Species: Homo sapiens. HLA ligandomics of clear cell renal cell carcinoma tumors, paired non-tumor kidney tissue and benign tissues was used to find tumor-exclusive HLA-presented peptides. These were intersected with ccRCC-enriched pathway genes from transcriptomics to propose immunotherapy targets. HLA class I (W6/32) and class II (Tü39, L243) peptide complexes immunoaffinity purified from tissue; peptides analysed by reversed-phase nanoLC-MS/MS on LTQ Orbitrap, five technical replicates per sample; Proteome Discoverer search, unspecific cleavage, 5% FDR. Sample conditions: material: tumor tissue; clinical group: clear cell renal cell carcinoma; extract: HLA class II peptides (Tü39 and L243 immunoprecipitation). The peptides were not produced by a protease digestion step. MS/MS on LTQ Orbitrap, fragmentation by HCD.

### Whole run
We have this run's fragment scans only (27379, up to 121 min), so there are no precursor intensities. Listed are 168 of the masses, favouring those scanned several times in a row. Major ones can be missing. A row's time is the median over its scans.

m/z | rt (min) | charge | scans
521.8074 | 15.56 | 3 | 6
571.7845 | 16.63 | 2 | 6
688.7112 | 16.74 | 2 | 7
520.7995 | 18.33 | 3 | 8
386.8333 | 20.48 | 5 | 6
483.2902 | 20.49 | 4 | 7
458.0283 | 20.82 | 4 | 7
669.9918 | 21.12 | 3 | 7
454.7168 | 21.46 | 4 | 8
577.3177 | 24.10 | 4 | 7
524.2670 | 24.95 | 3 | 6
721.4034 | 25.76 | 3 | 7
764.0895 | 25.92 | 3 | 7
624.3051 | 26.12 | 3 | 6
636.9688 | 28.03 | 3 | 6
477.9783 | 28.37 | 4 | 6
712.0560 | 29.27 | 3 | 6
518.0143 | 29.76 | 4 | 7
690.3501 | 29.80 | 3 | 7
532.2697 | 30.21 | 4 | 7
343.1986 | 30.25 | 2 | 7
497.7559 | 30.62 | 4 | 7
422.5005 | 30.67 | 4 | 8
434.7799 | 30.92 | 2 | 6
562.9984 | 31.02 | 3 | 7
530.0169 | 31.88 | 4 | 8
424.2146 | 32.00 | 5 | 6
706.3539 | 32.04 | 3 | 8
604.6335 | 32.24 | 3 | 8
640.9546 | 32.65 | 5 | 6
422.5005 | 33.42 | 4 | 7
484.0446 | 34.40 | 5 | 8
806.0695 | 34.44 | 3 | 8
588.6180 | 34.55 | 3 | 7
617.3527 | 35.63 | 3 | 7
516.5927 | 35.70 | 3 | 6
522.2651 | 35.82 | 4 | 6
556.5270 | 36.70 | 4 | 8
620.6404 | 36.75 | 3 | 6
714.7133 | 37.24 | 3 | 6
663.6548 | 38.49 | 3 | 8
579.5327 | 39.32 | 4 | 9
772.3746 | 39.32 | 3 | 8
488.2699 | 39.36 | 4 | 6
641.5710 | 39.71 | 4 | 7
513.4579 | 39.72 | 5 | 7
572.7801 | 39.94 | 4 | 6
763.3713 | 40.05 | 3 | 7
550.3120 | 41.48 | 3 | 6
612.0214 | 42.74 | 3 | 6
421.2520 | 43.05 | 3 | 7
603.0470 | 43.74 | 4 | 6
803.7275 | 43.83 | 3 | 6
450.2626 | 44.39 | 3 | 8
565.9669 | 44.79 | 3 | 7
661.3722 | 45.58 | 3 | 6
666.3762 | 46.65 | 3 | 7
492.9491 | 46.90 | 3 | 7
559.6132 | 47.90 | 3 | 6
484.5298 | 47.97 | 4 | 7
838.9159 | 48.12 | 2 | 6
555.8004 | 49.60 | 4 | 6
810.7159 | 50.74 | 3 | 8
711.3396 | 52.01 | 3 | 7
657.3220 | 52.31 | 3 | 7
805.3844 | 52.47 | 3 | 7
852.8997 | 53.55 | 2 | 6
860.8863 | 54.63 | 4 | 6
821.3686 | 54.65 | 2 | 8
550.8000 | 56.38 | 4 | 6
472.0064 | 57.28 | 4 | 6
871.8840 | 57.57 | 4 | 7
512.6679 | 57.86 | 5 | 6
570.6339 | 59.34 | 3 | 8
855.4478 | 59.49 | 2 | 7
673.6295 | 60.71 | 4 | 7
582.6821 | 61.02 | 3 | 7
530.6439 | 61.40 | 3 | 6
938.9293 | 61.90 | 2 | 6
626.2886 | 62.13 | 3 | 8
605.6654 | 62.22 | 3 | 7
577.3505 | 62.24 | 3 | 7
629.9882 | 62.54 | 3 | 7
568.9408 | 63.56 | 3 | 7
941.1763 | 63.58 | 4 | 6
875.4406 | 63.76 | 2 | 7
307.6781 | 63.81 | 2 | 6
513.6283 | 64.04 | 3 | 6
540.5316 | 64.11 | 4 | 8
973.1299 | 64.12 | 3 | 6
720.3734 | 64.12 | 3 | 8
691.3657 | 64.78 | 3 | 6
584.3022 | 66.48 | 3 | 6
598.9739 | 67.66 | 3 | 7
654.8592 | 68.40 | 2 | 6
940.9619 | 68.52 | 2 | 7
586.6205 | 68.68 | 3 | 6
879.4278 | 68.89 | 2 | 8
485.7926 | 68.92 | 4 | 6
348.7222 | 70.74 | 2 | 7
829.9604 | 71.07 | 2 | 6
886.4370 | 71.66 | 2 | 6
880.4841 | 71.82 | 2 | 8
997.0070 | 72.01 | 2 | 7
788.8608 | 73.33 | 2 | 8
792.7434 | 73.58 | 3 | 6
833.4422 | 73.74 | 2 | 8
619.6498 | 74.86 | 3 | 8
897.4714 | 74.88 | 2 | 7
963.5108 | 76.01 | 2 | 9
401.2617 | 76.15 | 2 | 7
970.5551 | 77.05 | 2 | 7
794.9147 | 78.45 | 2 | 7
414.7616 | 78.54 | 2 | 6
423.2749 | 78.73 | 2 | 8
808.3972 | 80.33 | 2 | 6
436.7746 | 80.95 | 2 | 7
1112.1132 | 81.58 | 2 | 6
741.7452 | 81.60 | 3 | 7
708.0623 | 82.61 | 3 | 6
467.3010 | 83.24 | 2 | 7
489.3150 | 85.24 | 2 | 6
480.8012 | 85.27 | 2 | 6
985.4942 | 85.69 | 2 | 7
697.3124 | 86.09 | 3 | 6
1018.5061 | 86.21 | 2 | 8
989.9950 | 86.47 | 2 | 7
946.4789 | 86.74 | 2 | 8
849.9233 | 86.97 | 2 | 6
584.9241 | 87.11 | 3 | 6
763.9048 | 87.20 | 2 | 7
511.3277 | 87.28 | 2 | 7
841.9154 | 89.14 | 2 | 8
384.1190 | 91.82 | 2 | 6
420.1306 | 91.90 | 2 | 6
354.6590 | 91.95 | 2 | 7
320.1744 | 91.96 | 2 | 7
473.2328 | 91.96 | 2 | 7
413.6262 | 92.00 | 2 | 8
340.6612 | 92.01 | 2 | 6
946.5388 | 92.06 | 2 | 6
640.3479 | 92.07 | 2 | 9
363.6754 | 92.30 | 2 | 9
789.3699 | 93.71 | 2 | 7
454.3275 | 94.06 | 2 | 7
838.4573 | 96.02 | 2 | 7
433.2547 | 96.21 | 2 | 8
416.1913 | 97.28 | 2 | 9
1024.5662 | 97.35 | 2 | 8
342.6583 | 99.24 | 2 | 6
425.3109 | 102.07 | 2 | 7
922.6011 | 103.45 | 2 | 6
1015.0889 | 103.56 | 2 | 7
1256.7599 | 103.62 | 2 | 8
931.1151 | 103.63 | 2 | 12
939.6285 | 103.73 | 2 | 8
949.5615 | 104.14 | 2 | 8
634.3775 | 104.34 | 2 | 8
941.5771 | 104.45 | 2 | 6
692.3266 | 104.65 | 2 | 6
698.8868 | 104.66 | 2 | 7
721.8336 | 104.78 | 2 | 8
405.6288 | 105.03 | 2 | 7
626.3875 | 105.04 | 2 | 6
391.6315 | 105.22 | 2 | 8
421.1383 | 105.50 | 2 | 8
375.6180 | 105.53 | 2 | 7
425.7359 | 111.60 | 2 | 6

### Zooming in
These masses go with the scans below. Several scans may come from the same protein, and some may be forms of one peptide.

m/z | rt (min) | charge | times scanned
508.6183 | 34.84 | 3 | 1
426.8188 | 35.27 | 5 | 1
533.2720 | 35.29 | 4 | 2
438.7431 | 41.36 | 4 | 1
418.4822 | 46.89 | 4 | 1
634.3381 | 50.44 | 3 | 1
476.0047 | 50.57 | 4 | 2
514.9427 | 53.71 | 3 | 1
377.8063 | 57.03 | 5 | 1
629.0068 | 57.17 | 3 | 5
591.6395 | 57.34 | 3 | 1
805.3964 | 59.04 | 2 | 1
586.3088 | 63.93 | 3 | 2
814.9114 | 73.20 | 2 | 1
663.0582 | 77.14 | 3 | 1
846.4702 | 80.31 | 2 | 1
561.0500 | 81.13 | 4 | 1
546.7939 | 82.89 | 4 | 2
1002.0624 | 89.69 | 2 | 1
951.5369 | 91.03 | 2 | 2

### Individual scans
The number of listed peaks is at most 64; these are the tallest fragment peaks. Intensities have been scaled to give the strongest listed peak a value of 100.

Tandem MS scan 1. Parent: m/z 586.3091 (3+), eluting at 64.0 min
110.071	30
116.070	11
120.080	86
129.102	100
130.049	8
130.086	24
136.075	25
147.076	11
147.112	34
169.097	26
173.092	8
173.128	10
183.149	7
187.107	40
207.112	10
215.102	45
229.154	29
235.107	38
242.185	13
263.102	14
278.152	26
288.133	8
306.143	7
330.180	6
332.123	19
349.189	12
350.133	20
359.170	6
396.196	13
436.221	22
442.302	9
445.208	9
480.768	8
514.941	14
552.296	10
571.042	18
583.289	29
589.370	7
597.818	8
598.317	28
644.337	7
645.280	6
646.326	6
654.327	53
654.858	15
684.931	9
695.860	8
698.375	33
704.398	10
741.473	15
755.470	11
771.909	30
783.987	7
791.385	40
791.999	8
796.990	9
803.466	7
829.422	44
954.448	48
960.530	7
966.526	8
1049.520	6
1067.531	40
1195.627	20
Peak identities:
y1 +K 147.112
y2 +M 278.152
y3 +A 349.189
y4 +S 436.221
y5 +F 583.289
y6 +A 654.327
y7 +H 791.385
y7^2 396.196
y8 +Y 954.448
y9 +L 1067.531
y10 +K 1195.627
y10^2 598.317
y11^2 +L 654.858
y12^2 +S 698.375
y13^2 +F 771.909
y13^3 514.941
y14^2 +D 829.422
b2 +VD 215.102
b7 803.466
b8 +Y 966.526
b9^2 +H 552.296
y1-18 129.102
y1-17 130.086
y9-18 1049.520
b12-18^2 695.860
a2 187.107
internal FS-28 207.112
internal FS 235.107
internal LK 242.185
internal DF 263.102
internal AFS-18 288.133
internal AFS 306.143
internal DFS-18 332.123
internal DFS 350.133
internal SLKL 442.302
imm. H 110.071
imm. F 120.080
imm. Y 136.075
First choice: VDFSLKLYHAFSAMK
Est. probability: 99%
From: Plasma protease C1 inhibitor (SERPING1, P05155)

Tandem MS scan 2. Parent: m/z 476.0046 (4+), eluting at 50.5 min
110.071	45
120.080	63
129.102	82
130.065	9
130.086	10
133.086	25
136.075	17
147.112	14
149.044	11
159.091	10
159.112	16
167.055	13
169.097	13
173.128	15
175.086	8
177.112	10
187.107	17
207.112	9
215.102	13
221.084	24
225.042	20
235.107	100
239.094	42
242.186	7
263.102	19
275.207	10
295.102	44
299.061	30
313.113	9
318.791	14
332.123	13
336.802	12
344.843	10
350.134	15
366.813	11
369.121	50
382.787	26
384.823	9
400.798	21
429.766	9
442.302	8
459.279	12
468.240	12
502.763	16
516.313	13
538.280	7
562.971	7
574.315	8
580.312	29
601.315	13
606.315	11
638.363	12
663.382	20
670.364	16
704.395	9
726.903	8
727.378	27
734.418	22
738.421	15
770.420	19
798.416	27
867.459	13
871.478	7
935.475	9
Relative to scan 1, this peptide measures about 144.08 Da heavier. Recurring here: that scan's b2 and y1. Moved by the same mass, divided by the ion's charge: scan 1's y4 to 580.312 (y5 here), y5 to 727.378 (y6 here), y6 to 798.416 (y7 here), y7 to 935.475 (y8 here), y7^2 to 468.240 (y8^2 here).
Peak identities:
y1 +K 147.112
y2 +K 275.207
y5 +SAM(ox) 580.312
y6 +F 727.378
y7 +A 798.416
y8 +H 935.475
y8^2 468.240
y10^2 +LY 606.315
y11^2 +K 670.364
y12^2 +L 726.903
y13^2 +S 770.420
y14^3 +F 562.971
y15^3 +D 601.315
b2 +VD 215.102
y1-18 129.102
y1-17 130.086
y5-64 516.313
y6-64 663.382
y7-64 734.418
y8-64 871.478
y10-64^2 574.315
y11-64^2 638.363
y13-64^2 738.421
a2 187.107
internal DFS-18 332.123
internal DFS 350.134
internal SLKL 442.302
imm. H 110.071
imm. F 120.080
imm. Y 136.075
First choice: VDFSLKLYHAFSAM(ox)KK
Est. probability: 99%
From: Plasma protease C1 inhibitor (SERPING1, P05155)

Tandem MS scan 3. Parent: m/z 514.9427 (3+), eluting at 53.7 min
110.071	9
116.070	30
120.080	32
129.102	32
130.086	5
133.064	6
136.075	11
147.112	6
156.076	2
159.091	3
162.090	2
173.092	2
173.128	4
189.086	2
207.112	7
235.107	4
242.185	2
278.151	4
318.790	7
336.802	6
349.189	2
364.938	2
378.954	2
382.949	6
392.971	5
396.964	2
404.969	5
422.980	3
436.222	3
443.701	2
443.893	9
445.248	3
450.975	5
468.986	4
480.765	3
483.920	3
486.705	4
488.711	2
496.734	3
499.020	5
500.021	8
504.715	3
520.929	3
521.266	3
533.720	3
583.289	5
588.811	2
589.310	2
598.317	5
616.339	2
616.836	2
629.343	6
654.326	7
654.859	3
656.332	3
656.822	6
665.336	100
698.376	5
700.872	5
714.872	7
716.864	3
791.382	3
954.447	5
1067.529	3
Against scan 1, the neutral mass is about 214.10 Da lighter. The peaks in common include that scan's y5, y6, y7, y8, y9, y10^2, y11^2 and y12^2. Shifted by that mass, divided by the ion's charge: that scan's b9^2 to 445.248 (b7^2 here).
Peak identities:
y1 +K 147.112
y2 +M 278.151
y3 +A 349.189
y4 +S 436.222
y5 +F 583.289
y6 +A 654.326
y7 +H 791.382
y8 +Y 954.447
y9 +L 1067.529
y10^2 +K 598.317
y11^2 +L 654.859
y12^2 +S 698.376
b2 +FS 235.107
b7^2 445.248
b8^2 +A 480.765
y1-18 129.102
y1-17 130.086
b10-18^2 588.811
b10-17^2 589.310
a2 207.112
imm. H 110.071
imm. F 120.080
imm. Y 136.075
First choice: FSLKLYHAFSAMK
Est. probability: 99%
From: Plasma protease C1 inhibitor (SERPING1, P05155)

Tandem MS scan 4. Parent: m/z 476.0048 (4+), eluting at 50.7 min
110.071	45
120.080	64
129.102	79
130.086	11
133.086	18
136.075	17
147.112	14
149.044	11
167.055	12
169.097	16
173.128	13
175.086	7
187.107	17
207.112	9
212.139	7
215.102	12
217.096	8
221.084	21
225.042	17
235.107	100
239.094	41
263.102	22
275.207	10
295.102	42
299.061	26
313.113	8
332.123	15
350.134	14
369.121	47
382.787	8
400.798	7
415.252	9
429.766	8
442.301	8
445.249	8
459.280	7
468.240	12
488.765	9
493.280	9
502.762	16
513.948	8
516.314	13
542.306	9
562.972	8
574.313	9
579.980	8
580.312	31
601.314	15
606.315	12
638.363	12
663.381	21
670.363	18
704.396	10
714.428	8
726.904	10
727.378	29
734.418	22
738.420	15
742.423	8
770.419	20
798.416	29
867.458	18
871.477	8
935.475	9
The same precursor as scan 2 and at about the same time. The peaks in common include scan 2's y8, y8^2, y10^2, y11^2, y12^2, y13^2, y14^3 and y15^3.
Peak identities:
y1 +K 147.112
y2 +K 275.207
y4 +AM(ox) 493.280
y5 +S 580.312
y6 +F 727.378
y7 +A 798.416
y8 +H 935.475
y8^2 468.240
y10^2 +LY 606.315
y11^2 +K 670.363
y12^2 +L 726.904
y13^2 +S 770.419
y13^3 513.948
y14^3 +F 562.972
y15^3 +D 601.314
b2 +VD 215.102
y1-18 129.102
y1-17 130.086
y5-64 516.314
y6-64 663.381
y7-64 734.418
y8-64 871.477
y10-64^2 574.313
y11-64^2 638.363
y13-64^2 738.420
a2 187.107
internal DFS-18 332.123
internal DFS 350.134
internal SLKL 442.301
internal KLYH 542.306
imm. H 110.071
imm. F 120.080
imm. Y 136.075
First choice: VDFSLKLYHAFSAM(ox)KK
Est. probability: 99%
From: Plasma protease C1 inhibitor (SERPING1, P05155)

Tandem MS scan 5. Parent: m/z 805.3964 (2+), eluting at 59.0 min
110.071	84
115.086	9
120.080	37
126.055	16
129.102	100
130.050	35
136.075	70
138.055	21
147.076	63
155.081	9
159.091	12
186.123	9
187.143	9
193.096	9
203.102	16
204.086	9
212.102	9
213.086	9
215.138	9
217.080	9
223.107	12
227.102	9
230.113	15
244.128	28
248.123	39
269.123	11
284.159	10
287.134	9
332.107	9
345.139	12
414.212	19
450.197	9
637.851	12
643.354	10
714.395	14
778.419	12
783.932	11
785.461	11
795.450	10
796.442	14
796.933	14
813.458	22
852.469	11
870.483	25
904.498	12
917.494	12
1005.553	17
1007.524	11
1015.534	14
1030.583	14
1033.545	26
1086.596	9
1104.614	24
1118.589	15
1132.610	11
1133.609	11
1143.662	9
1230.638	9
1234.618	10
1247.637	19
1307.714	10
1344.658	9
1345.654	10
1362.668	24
Peak identities:
y1 +Q 147.076
y2 +T 248.123
b2 +EP 227.102
b5 +RFI 643.354
b6 +A 714.395
b7 +V 813.458
b8 +G 870.483
b9 +Y 1033.545
b10 +V 1132.610
b11 +D 1247.637
b12 +D 1362.668
y1-17 130.050
y2-18 230.113
y3-18 345.139
b7-18 795.450
b8-18 852.469
b9-18 1015.534
b12-18 1344.658
a7 785.461
a9 1005.553
a10 1104.614
internal DT 217.080
internal DDT 332.107
imm. F 120.080
imm. Y 136.075
b10+i 1133.609
b12-18+i 1345.654
First choice: EPRFIAVGYVDDTQ
Est. probability: 99%
From: HLA class I histocompatibility antigen, A alpha chain (HLA-A, P04439)
Further peaks fit a co-eluting peptide: GTQYLLRTANRLFG [z=2] - y2 223.107, b3 287.134, b4 450.197, y7 778.419, b10 1118.589

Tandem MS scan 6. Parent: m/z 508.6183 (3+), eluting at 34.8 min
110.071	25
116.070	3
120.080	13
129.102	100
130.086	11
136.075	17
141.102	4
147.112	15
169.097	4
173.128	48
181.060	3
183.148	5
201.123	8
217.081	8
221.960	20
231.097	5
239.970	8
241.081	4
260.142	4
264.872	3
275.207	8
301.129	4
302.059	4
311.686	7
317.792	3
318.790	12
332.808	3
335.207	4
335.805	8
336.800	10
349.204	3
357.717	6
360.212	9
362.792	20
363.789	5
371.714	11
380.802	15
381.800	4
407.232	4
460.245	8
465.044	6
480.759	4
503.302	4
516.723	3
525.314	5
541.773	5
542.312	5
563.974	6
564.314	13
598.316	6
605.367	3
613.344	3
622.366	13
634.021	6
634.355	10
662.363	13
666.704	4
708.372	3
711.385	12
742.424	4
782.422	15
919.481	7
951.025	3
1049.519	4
Peak identities:
y1 +K 147.112
y2 +K 275.207
y5 +SAM 564.314
y6 +F 711.385
y7 +A 782.422
y8 +H 919.481
y8^2 460.245
y9^2 +Y 541.773
y10^2 +L 598.316
y11^2 +K 662.363
b2 +SL 201.123
b5 +KLY 605.367
b6 +H 742.424
b6^2 371.714
b7^2 +A 407.232
y1-18 129.102
y1-17 130.086
a2 173.128
imm. H 110.071
imm. F 120.080
imm. Y 136.075
First choice: SLKLYHAFSAMKK
Est. probability: 99%
From: Plasma protease C1 inhibitor (SERPING1, P05155)

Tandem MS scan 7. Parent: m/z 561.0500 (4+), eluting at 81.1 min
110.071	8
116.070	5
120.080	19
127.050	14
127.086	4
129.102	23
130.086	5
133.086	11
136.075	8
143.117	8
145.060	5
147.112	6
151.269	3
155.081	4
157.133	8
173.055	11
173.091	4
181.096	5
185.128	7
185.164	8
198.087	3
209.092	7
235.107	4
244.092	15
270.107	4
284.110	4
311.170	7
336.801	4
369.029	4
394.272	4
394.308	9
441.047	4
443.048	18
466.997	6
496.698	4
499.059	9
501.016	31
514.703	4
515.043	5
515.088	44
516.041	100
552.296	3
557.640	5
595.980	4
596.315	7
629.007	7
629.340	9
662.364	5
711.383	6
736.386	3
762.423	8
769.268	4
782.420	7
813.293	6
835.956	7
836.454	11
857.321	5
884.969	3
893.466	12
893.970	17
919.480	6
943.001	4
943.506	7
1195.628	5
Relative to scan 6, this peptide measures about 717.34 Da heavier. Shared peaks include that scan's y1, y6, y7, y8 and y11^2.
Peak identities:
y1 +K 147.112
y6 711.383
y7 +A 782.420
y8 +H 919.480
y10 +LY 1195.628
y11^2 +K 662.364
y13^2 +SL 762.423
y14^2 +F 835.956
y14^3 557.640
y15^2 +D 893.466
y15^3 595.980
y16^2 +V 943.001
y16^3 629.007
b2 +GD 173.055
b3 +A 244.092
y1-18 129.102
y1-17 130.086
a2 145.060
imm. H 110.071
imm. F 120.080
imm. Y 136.075
y15^3+i 596.315
y16^3+i 629.340
y14^2+i 836.454
y15^2+i 893.970
y16^2+i 943.506
First choice: GDALVDFSLKLYHAFSAMKK
Est. probability: 99%
From: Plasma protease C1 inhibitor (SERPING1, P05155)

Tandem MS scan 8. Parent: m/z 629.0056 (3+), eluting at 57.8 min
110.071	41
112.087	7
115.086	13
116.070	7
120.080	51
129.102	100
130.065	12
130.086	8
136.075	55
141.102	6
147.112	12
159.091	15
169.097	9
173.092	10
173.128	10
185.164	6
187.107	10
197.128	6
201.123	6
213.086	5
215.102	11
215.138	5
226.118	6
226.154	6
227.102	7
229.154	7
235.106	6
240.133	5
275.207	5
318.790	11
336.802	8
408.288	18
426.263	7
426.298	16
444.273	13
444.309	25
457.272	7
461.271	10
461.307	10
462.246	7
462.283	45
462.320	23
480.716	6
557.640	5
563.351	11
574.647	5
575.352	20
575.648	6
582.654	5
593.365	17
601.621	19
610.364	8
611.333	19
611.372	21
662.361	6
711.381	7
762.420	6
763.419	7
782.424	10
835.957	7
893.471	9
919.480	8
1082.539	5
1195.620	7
Compared with scan 2, this peptide measures about 15.99 Da lighter. Recurring here: that scan's b2, y1 and y2. Moved by the same mass, divided by the ion's charge: scan 2's y6 to 711.381, y7 to 782.424, y8 to 919.480, y11^2 to 662.361, y13^2 to 762.420.
Peak identities:
y1 +K 147.112
y2 +K 275.207
y6 711.381
y7 +A 782.424
y8 +H 919.480
y9 +Y 1082.539
y10 +L 1195.620
y11^2 +K 662.361
y13^2 +SL 762.420
y14^2 +F 835.957
y14^3 557.640
y15^2 +D 893.471
b2 +VD 215.102
y1-18 129.102
y1-17 130.086
a2 187.107
imm. H 110.071
imm. F 120.080
imm. Y 136.075
First choice: VDFSLKLYHAFSAMKK
Est. probability: 99%
From: Plasma protease C1 inhibitor (SERPING1, P05155)

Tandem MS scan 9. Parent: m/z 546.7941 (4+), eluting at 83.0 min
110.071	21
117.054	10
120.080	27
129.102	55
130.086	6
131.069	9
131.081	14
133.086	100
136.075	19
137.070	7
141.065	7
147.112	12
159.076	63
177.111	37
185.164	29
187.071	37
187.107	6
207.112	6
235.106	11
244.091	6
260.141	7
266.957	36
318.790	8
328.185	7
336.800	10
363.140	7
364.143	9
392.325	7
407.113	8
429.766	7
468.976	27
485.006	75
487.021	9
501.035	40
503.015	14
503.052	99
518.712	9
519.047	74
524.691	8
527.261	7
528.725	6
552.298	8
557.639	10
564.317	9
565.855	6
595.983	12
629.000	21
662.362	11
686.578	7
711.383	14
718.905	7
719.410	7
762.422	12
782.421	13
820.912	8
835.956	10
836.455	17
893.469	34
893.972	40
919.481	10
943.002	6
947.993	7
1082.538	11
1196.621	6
Relative to scan 7, the neutral mass is about 57.02 Da lighter. Shared peaks include scan 7's y11^2, y13^2, y14^2, y14^3, y15^2, y15^3, y16^2 and y16^3. Shifted by that mass: that scan's b3 to 187.071 (b2 here).
Peak identities:
y1 +K 147.112
y5 564.317
y6 +F 711.383
y7 +A 782.421
y8 +H 919.481
y9 +Y 1082.538
y11^2 +KL 662.362
y12^2 +L 718.905
y13^2 +S 762.422
y14^2 +F 835.956
y14^3 557.639
y15^2 +D 893.469
y15^3 595.983
y16^2 +V 943.002
y16^3 629.000
b2 +DA 187.071
y1-18 129.102
y1-17 130.086
a2 159.076
internal LVD 328.185
imm. H 110.071
imm. F 120.080
imm. Y 136.075
y12^2+i 719.410
y14^2+i 836.455
y15^2+i 893.972
First choice: DALVDFSLKLYHAFSAMKK
Est. probability: 99%
From: Plasma protease C1 inhibitor (SERPING1, P05155)

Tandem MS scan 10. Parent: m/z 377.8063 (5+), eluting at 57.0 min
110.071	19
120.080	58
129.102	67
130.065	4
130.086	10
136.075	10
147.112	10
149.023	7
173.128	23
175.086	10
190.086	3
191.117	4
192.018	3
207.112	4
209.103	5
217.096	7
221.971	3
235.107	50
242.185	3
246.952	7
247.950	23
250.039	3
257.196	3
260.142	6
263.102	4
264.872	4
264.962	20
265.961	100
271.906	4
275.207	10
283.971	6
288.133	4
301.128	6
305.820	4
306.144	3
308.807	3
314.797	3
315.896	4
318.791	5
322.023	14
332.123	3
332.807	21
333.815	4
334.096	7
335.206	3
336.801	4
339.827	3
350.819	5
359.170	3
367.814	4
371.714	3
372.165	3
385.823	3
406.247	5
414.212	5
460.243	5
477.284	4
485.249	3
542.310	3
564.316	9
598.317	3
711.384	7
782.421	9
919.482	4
Same neutral mass as scan 8, at another charge. Shared peaks include scan 8's y1, y2, y6, y7 and y8.
Peak identities:
y1 +K 147.112
y2 +K 275.207
y3 +M 406.247
y4 +A 477.284
y5 +S 564.316
y6 +F 711.384
y7 +A 782.421
y8 +H 919.482
y8^2 460.243
y10^2 +LY 598.317
y1-18 129.102
y1-17 130.086
y2-18 257.196
internal AFS-18 288.133
internal AFS 306.144
internal YHA 372.165
internal LYH 414.212
internal LYHA 485.249
internal KLYH 542.310
imm. H 110.071
imm. F 120.080
imm. Y 136.075
First choice: VDFSLKLYHAFSAMKK
Est. probability: 99%
From: Plasma protease C1 inhibitor (SERPING1, P05155)

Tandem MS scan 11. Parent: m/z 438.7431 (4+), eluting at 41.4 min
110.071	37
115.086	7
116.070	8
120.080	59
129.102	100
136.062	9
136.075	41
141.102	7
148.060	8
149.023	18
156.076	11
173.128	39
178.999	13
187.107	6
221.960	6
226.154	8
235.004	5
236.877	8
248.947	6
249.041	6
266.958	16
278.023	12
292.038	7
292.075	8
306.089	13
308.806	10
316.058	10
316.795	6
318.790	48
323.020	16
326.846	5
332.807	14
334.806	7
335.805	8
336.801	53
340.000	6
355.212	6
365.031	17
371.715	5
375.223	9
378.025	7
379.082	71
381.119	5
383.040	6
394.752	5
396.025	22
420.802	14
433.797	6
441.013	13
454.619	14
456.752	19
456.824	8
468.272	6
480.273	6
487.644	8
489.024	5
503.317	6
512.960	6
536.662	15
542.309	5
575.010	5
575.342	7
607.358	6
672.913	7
Compared with scan 6, the neutral mass is about 228.11 Da heavier. Recurring here: that scan's b6^2. Shifted by that mass: scan 6's y1 to 375.223 (y3 here), y2 to 503.317 (y4 here).
Peak identities:
y1 +E 148.060
y3 +KV 375.223
y4 +K 503.317
b6^2 371.715
a2 173.128
internal KLYH 542.309
imm. H 110.071
imm. F 120.080
imm. Y 136.075
First choice: SLKLYHAFSAMKKVE
Est. probability: 90%
From: Plasma protease C1 inhibitor (SERPING1, P05155)

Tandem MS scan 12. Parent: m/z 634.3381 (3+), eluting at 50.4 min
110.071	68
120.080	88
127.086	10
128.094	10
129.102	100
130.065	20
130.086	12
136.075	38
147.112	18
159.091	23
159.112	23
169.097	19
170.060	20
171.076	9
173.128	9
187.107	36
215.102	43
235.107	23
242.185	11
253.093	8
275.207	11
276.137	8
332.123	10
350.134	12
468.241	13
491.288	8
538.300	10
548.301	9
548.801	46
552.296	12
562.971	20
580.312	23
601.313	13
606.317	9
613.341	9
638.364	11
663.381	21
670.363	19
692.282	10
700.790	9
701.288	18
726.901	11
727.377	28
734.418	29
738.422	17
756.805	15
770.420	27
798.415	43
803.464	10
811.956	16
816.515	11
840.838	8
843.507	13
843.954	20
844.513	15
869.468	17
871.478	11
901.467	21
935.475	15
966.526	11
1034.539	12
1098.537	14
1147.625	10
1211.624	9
Same neutral mass as scan 4, in a different charge state and at about the same time. The peaks in common include that scan's y8, y8^2, y10^2, y11^2, y12^2, y13^2, y14^3 and y15^3.
Peak identities:
y1 +K 147.112
y2 +K 275.207
y5 +SAM(ox) 580.312
y6 +F 727.377
y7 +A 798.415
y8 +H 935.475
y8^2 468.241
y9 +Y 1098.537
y10 +L 1211.624
y10^2 606.317
y11^2 +K 670.363
y12^2 +L 726.901
y13^2 +S 770.420
y14^2 +F 843.954
y14^3 562.971
y15^2 +D 901.467
y15^3 601.313
b2 +VD 215.102
b7 803.464
b8 +Y 966.526
b9^2 +H 552.296
y1-18 129.102
y1-17 130.086
y6-64 663.381
y7-64 734.418
y8-64 871.478
y9-64 1034.539
y10-64 1147.625
y11-64^2 638.364
y13-64^2 738.422
y14-64^2 811.956
y15-64^2 869.468
a2 187.107
internal FS 235.107
internal LK 242.185
internal M(ox)K 276.137
internal DFS-18 332.123
internal DFS 350.134
imm. H 110.071
imm. F 120.080
imm. Y 136.075
First choice: VDFSLKLYHAFSAM(ox)KK
Est. probability: 99%
From: Plasma protease C1 inhibitor (SERPING1, P05155)

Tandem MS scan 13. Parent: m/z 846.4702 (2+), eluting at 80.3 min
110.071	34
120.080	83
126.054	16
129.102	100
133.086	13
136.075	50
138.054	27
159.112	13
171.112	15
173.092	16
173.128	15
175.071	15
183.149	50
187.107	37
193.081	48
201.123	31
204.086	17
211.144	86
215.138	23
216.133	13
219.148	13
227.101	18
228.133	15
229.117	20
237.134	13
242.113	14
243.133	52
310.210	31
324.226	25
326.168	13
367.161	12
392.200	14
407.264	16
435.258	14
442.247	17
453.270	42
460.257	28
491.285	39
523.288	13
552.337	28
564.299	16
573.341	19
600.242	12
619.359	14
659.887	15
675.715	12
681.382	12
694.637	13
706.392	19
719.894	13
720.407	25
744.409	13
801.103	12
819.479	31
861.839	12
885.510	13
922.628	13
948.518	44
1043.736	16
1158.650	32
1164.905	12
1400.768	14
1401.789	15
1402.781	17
Peak identities:
y2 +SS 193.081
y7 744.409
b2 +IS 201.123
b4 +KM 460.257
b5 +L 573.341
b6 +F 720.407
b7 +V 819.479
b8 +E 948.518
b9^2 +P 523.288
b10 +I 1158.650
b12 +LE 1400.768
y2-18 175.071
b4-18 442.247
a2 173.128
internal PIL 324.226
internal VEP 326.168
internal MLF 392.200
internal EPIL 453.270
internal PILEV 552.337
imm. F 120.080
First choice: ISKMLFVEPILEVSS
Est. probability: 99%
From: Plasma protease C1 inhibitor (SERPING1, P05155)

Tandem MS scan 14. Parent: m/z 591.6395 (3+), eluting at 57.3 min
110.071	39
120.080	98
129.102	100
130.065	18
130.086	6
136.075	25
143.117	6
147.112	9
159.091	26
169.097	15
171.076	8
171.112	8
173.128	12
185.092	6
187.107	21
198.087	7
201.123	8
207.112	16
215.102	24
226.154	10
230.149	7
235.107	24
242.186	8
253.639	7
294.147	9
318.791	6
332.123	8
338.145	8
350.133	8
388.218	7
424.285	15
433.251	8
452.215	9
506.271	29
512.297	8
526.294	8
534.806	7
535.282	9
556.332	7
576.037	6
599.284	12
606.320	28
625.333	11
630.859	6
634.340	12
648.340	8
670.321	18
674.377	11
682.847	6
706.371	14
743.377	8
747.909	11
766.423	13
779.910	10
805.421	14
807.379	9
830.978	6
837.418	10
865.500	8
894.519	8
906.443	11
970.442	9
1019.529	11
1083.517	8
Relative to scan 1, this peptide measures about 15.99 Da heavier. Shared peaks include scan 1's b2 and y1. Shifted by that mass: scan 1's y2 to 294.147, y4 to 452.215, y5 to 599.284, y6 to 670.321, y7 to 807.379.
Peak identities:
y1 +K 147.112
y2 +M(ox) 294.147
y4 +SA 452.215
y5 +F 599.284
y6 +A 670.321
y7 +H 807.379
y8 +Y 970.442
y9 +L 1083.517
y10^2 +K 606.320
y12^2 +SL 706.371
y13^2 +F 779.910
y14^2 +D 837.418
b2 +VD 215.102
y1-18 129.102
y1-17 130.086
y2-64 230.149
y4-64 388.218
y7-64 743.377
y8-64 906.443
y9-64 1019.529
y12-64^2 674.377
y13-64^2 747.909
y14-64^2 805.421
a2 187.107
internal DFS-18 332.123
internal DFS 350.133
imm. H 110.071
imm. F 120.080
imm. Y 136.075
First choice: VDFSLKLYHAFSAM(ox)K
Est. probability: 99%
From: Plasma protease C1 inhibitor (SERPING1, P05155)

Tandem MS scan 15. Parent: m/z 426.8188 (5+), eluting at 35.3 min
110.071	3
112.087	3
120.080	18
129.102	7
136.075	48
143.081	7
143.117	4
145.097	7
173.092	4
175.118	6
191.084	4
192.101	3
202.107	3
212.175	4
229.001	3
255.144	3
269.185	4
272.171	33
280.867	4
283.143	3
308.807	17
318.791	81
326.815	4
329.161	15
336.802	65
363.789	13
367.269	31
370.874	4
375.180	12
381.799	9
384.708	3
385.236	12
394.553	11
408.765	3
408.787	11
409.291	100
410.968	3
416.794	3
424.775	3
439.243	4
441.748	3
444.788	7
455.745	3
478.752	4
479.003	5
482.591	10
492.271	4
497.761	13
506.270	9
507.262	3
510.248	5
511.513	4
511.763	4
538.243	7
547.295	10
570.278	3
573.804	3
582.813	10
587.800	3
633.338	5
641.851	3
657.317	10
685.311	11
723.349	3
Peak identities:
y1 +R 175.118
y2 +P 272.171
y7^2 384.708
y9^2 +SR 506.270
y10^3 +V 370.874
y13^3 +FTS 482.591
b3 +SMR 375.180
b4 +Y 538.243
b5 +F 685.311
y2-17 255.144
y9-17^2 497.761
y10-17^2 547.295
a2 191.084
a4 510.248
a5 657.317
imm. R-17 112.087
imm. F 120.080
imm. Y 136.075
First choice: SMRYFFTSVSRPGRGEPR
Est. probability: 90%
From: HLA class I histocompatibility antigen, A alpha chain (HLA-A, P04439)

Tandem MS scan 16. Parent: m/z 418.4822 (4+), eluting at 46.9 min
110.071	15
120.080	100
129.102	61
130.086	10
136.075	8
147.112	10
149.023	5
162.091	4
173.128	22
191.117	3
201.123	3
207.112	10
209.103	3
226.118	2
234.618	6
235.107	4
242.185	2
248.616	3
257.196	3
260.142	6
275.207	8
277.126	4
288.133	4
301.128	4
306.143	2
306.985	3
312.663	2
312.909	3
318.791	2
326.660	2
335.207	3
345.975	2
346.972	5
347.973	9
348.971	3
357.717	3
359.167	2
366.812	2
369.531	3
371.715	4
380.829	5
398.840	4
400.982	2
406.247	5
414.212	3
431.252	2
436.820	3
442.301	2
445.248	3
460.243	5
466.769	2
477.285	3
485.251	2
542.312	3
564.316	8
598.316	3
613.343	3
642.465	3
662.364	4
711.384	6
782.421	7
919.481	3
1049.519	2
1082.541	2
Against scan 3, this peptide measures about 128.09 Da heavier. Recurring here: scan 3's b2, b7^2 and y1. Moved by the same mass: that scan's y2 to 406.247 (y3 here), y3 to 477.285 (y4 here), y4 to 564.316 (y5 here), y5 to 711.384 (y6 here), y6 to 782.421 (y7 here).
Peak identities:
y1 +K 147.112
y2 +K 275.207
y3 +M 406.247
y4 +A 477.285
y5 +S 564.316
y6 +F 711.384
y7 +A 782.421
y8 +H 919.481
y8^2 460.243
y9 +Y 1082.541
y10^2 +L 598.316
y11^2 +K 662.364
b2 +FS 235.107
b7^2 445.248
y1-18 129.102
y1-17 130.086
y2-18 257.196
a2 207.112
internal SL-28 173.128
internal SL 201.123
internal HA 209.103
internal LK 242.185
internal MK 260.142
internal AFS-18 288.133
internal YH 301.128
internal AFS 306.143
internal LYH 414.212
internal SLKL 442.301
internal LYHA 485.251
imm. H 110.071
imm. F 120.080
imm. Y 136.075
First choice: FSLKLYHAFSAMKK
Est. probability: 99%
From: Plasma protease C1 inhibitor (SERPING1, P05155)

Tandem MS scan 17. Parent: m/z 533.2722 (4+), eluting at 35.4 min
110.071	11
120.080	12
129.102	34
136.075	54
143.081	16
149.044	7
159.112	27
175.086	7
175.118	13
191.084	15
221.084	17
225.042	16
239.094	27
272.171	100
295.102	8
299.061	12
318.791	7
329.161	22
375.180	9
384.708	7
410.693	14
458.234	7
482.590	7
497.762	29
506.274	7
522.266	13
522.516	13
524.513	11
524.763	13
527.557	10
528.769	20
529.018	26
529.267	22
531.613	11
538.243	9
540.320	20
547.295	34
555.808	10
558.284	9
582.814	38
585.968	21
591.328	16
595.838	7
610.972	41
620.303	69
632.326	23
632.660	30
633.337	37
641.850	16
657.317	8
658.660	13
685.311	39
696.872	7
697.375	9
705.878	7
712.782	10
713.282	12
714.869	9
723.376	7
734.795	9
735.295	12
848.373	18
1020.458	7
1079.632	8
Same neutral mass as scan 15, in a different charge state and at about the same time. Shared peaks include scan 15's b3, b4, b5, y1, y2, y7^2, y9^2 and y13^3.
Peak identities:
y1 +R 175.118
y2 +P 272.171
y4 +GE 458.234
y7^2 +PGR 384.708
y9^2 +SR 506.274
y10^2 +V 555.808
y13^2 +FTS 723.376
y13^3 482.590
y14^3 +F 531.613
y15^3 +Y 585.968
b3 +SMR 375.180
b4 +Y 538.243
b5 +F 685.311
b8 +FTS 1020.458
b14^3 558.284
b16^3 +GE 620.303
y9-17^2 497.762
y10-17^2 547.295
y13-17^2 714.869
a2 191.084
a5 657.317
prec-18^4 528.769
prec-17^4 529.018
imm. F 120.080
imm. Y 136.075
prec-17^4+i 529.267
First choice: SMRYFFTSVSRPGRGEPR
Est. probability: 99%
From: HLA class I histocompatibility antigen, A alpha chain (HLA-A, P04439)

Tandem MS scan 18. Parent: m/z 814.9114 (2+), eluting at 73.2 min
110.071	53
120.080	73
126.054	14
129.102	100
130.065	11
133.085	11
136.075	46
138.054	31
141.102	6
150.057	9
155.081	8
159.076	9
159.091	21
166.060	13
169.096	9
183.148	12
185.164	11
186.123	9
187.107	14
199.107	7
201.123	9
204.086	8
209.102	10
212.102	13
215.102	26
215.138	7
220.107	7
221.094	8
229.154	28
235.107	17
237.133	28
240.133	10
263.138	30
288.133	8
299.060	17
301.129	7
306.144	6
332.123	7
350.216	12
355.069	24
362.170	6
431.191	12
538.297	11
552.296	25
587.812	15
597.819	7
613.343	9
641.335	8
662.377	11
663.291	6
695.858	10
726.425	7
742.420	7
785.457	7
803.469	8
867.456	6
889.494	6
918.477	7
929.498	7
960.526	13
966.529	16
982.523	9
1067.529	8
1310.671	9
Compared with scan 1, the neutral mass is about 128.10 Da lighter. Shared peaks include scan 1's b2, b7, b8 and b9^2. Moved by the same mass: scan 1's y2 to 150.057 (y1 here), y3 to 221.094 (y2 here), y7 to 663.291 (y6 here), y10 to 1067.529 (y9 here).
Peak identities:
y1 +M 150.057
y2 +A 221.094
y6 663.291
y9 +KLY 1067.529
b2 +VD 215.102
b3 +F 362.170
b7 803.469
b8 +Y 966.529
b9^2 +H 552.296
b10^2 +A 587.812
b4-18 431.191
b7-18 785.457
b12-18^2 695.858
a2 187.107
internal AFS-18 288.133
internal AFS 306.144
imm. H 110.071
imm. F 120.080
imm. Y 136.075
First choice: VDFSLKLYHAFSAM
Est. probability: 99%
From: Plasma protease C1 inhibitor (SERPING1, P05155)

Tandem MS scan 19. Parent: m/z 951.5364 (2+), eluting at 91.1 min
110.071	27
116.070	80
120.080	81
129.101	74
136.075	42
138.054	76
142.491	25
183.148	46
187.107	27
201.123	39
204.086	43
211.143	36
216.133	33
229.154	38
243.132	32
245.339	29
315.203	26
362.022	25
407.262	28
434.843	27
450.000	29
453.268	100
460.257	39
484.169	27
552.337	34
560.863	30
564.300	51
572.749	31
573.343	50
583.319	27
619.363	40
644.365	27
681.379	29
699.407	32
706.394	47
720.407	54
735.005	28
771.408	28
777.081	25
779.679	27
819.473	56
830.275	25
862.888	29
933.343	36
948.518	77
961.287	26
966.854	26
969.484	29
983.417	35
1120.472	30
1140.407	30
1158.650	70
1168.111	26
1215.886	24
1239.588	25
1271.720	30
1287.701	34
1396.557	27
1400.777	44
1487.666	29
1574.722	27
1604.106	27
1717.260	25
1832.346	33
Against scan 13, this peptide measures about 210.13 Da heavier. The peaks in common include scan 13's b2, b4, b5, b6, b7, b8, b10 and b12.
Peak identities:
y1 +P 116.070
y2 +L 229.154
b2 +IS 201.123
b4 +KM 460.257
b5 +L 573.343
b6 +F 720.407
b7 +V 819.473
b8 +E 948.518
b10 +PI 1158.650
b12 +LE 1400.777
y2-18 211.143
internal EPIL 453.268
internal PILEV 552.337
imm. F 120.080
First choice: ISKMLFVEPILEVSSLP
Est. probability: 99%
From: Plasma protease C1 inhibitor (SERPING1, P05155)

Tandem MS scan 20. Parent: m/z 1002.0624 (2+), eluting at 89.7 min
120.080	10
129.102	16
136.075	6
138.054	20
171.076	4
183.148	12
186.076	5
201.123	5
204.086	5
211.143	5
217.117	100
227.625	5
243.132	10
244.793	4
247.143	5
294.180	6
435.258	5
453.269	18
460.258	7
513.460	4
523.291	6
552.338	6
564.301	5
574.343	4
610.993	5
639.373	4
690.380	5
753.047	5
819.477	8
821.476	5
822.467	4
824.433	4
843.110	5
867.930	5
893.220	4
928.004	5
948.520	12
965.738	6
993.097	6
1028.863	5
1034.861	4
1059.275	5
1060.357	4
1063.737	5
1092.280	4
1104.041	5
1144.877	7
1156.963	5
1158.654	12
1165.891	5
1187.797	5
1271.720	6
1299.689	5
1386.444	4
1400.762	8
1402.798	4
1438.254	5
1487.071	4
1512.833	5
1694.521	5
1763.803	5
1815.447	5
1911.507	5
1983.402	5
Compared with scan 19, the neutral mass is about 101.05 Da heavier. Recurring here: that scan's b2, b4, b7, b8 and b10. Shifted by that mass: scan 19's y1 to 217.117 (y2 here).
Peak identities:
y2 +PT 217.117
b2 +IS 201.123
b4 +KM 460.258
b7 +LFV 819.477
b8 +E 948.520
b9^2 +P 523.291
b10 +I 1158.654
internal EPIL 453.269
internal PILEV 552.338
internal PILEVS 639.373
imm. F 120.080
First choice: ISKMLFVEPILEVSSLPT
Est. probability: 99%
From: Plasma protease C1 inhibitor (SERPING1, P05155)

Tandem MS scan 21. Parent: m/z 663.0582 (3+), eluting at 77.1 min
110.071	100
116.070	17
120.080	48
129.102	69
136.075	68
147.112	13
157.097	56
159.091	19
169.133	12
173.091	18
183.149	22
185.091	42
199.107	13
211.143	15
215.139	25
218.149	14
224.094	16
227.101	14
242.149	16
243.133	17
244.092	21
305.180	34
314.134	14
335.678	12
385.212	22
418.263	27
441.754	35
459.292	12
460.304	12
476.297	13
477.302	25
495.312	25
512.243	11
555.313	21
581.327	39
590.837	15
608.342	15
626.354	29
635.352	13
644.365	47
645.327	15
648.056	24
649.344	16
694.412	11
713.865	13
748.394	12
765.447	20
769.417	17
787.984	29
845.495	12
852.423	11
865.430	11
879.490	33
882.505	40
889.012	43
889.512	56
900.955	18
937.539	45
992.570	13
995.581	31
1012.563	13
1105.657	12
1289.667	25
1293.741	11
Peak identities:
y1 +K 147.112
y2 +A 218.149
y3 +S 305.180
y4 +L 418.263
y5 +Y 581.327
y6 +I 694.412
y7 +A 765.447
y8 +N 879.490
y9 +L 992.570
y10 +L 1105.657
y14^2 787.984
y15^2 +D 845.495
y16^2 +S 889.012
y17^2 +P 937.539
b2 +LP 211.143
b6^2 335.678
b8 +LV 882.505
b8^2 441.754
b9 +L 995.581
b12 +LNA 1293.741
y1-18 129.102
a2 183.149
imm. Y 136.075
y16^2+i 889.512
First choice: LPSDTRLVLLNAIYLSAK
Est. probability: 95%
From: Plasma protease C1 inhibitor (SERPING1, P05155)

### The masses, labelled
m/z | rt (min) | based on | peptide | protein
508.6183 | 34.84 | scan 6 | SLKLYHAFSAMKK | SERPING1
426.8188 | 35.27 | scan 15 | SMRYFFTSVSRPGRGEPR | HLA-A
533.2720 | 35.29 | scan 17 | SMRYFFTSVSRPGRGEPR | HLA-A
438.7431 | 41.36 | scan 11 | SLKLYHAFSAMKKVE | SERPING1
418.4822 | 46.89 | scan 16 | FSLKLYHAFSAMKK | SERPING1
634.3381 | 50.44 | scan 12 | VDFSLKLYHAFSAM(ox)KK | SERPING1
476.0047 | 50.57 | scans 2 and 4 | VDFSLKLYHAFSAM(ox)KK | SERPING1
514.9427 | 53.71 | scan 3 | FSLKLYHAFSAMK | SERPING1
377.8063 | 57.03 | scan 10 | VDFSLKLYHAFSAMKK | SERPING1
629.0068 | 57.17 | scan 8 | VDFSLKLYHAFSAMKK | SERPING1
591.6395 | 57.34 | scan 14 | VDFSLKLYHAFSAM(ox)K | SERPING1
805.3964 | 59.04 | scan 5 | EPRFIAVGYVDDTQ | HLA-A
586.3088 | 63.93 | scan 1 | VDFSLKLYHAFSAMK | SERPING1
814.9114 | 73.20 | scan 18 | VDFSLKLYHAFSAM | SERPING1
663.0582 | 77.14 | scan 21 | LPSDTRLVLLNAIYLSAK | SERPING1
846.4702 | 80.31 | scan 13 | ISKMLFVEPILEVSS | SERPING1
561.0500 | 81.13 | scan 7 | GDALVDFSLKLYHAFSAMKK | SERPING1
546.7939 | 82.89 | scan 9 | DALVDFSLKLYHAFSAMKK | SERPING1
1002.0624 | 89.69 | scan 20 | ISKMLFVEPILEVSSLPT | SERPING1
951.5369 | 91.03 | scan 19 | ISKMLFVEPILEVSSLP | SERPING1

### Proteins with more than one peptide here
- Scans 1, 2, 3, 4, 6, 7, 8, 9, 10, 11, 12, 13, 14, 16, 18, 19, 20 and 21: 13 peptides of Plasma protease C1 inhibitor (SERPING1, P05155). These scans cover residues 50-67, 143-164 and 281-298 of its 500 residues.
- Scans 5, 15 and 17: 2 peptides of HLA class I histocompatibility antigen, A alpha chain (HLA-A, P04439). These scans cover residues 28-56 of its 365 residues.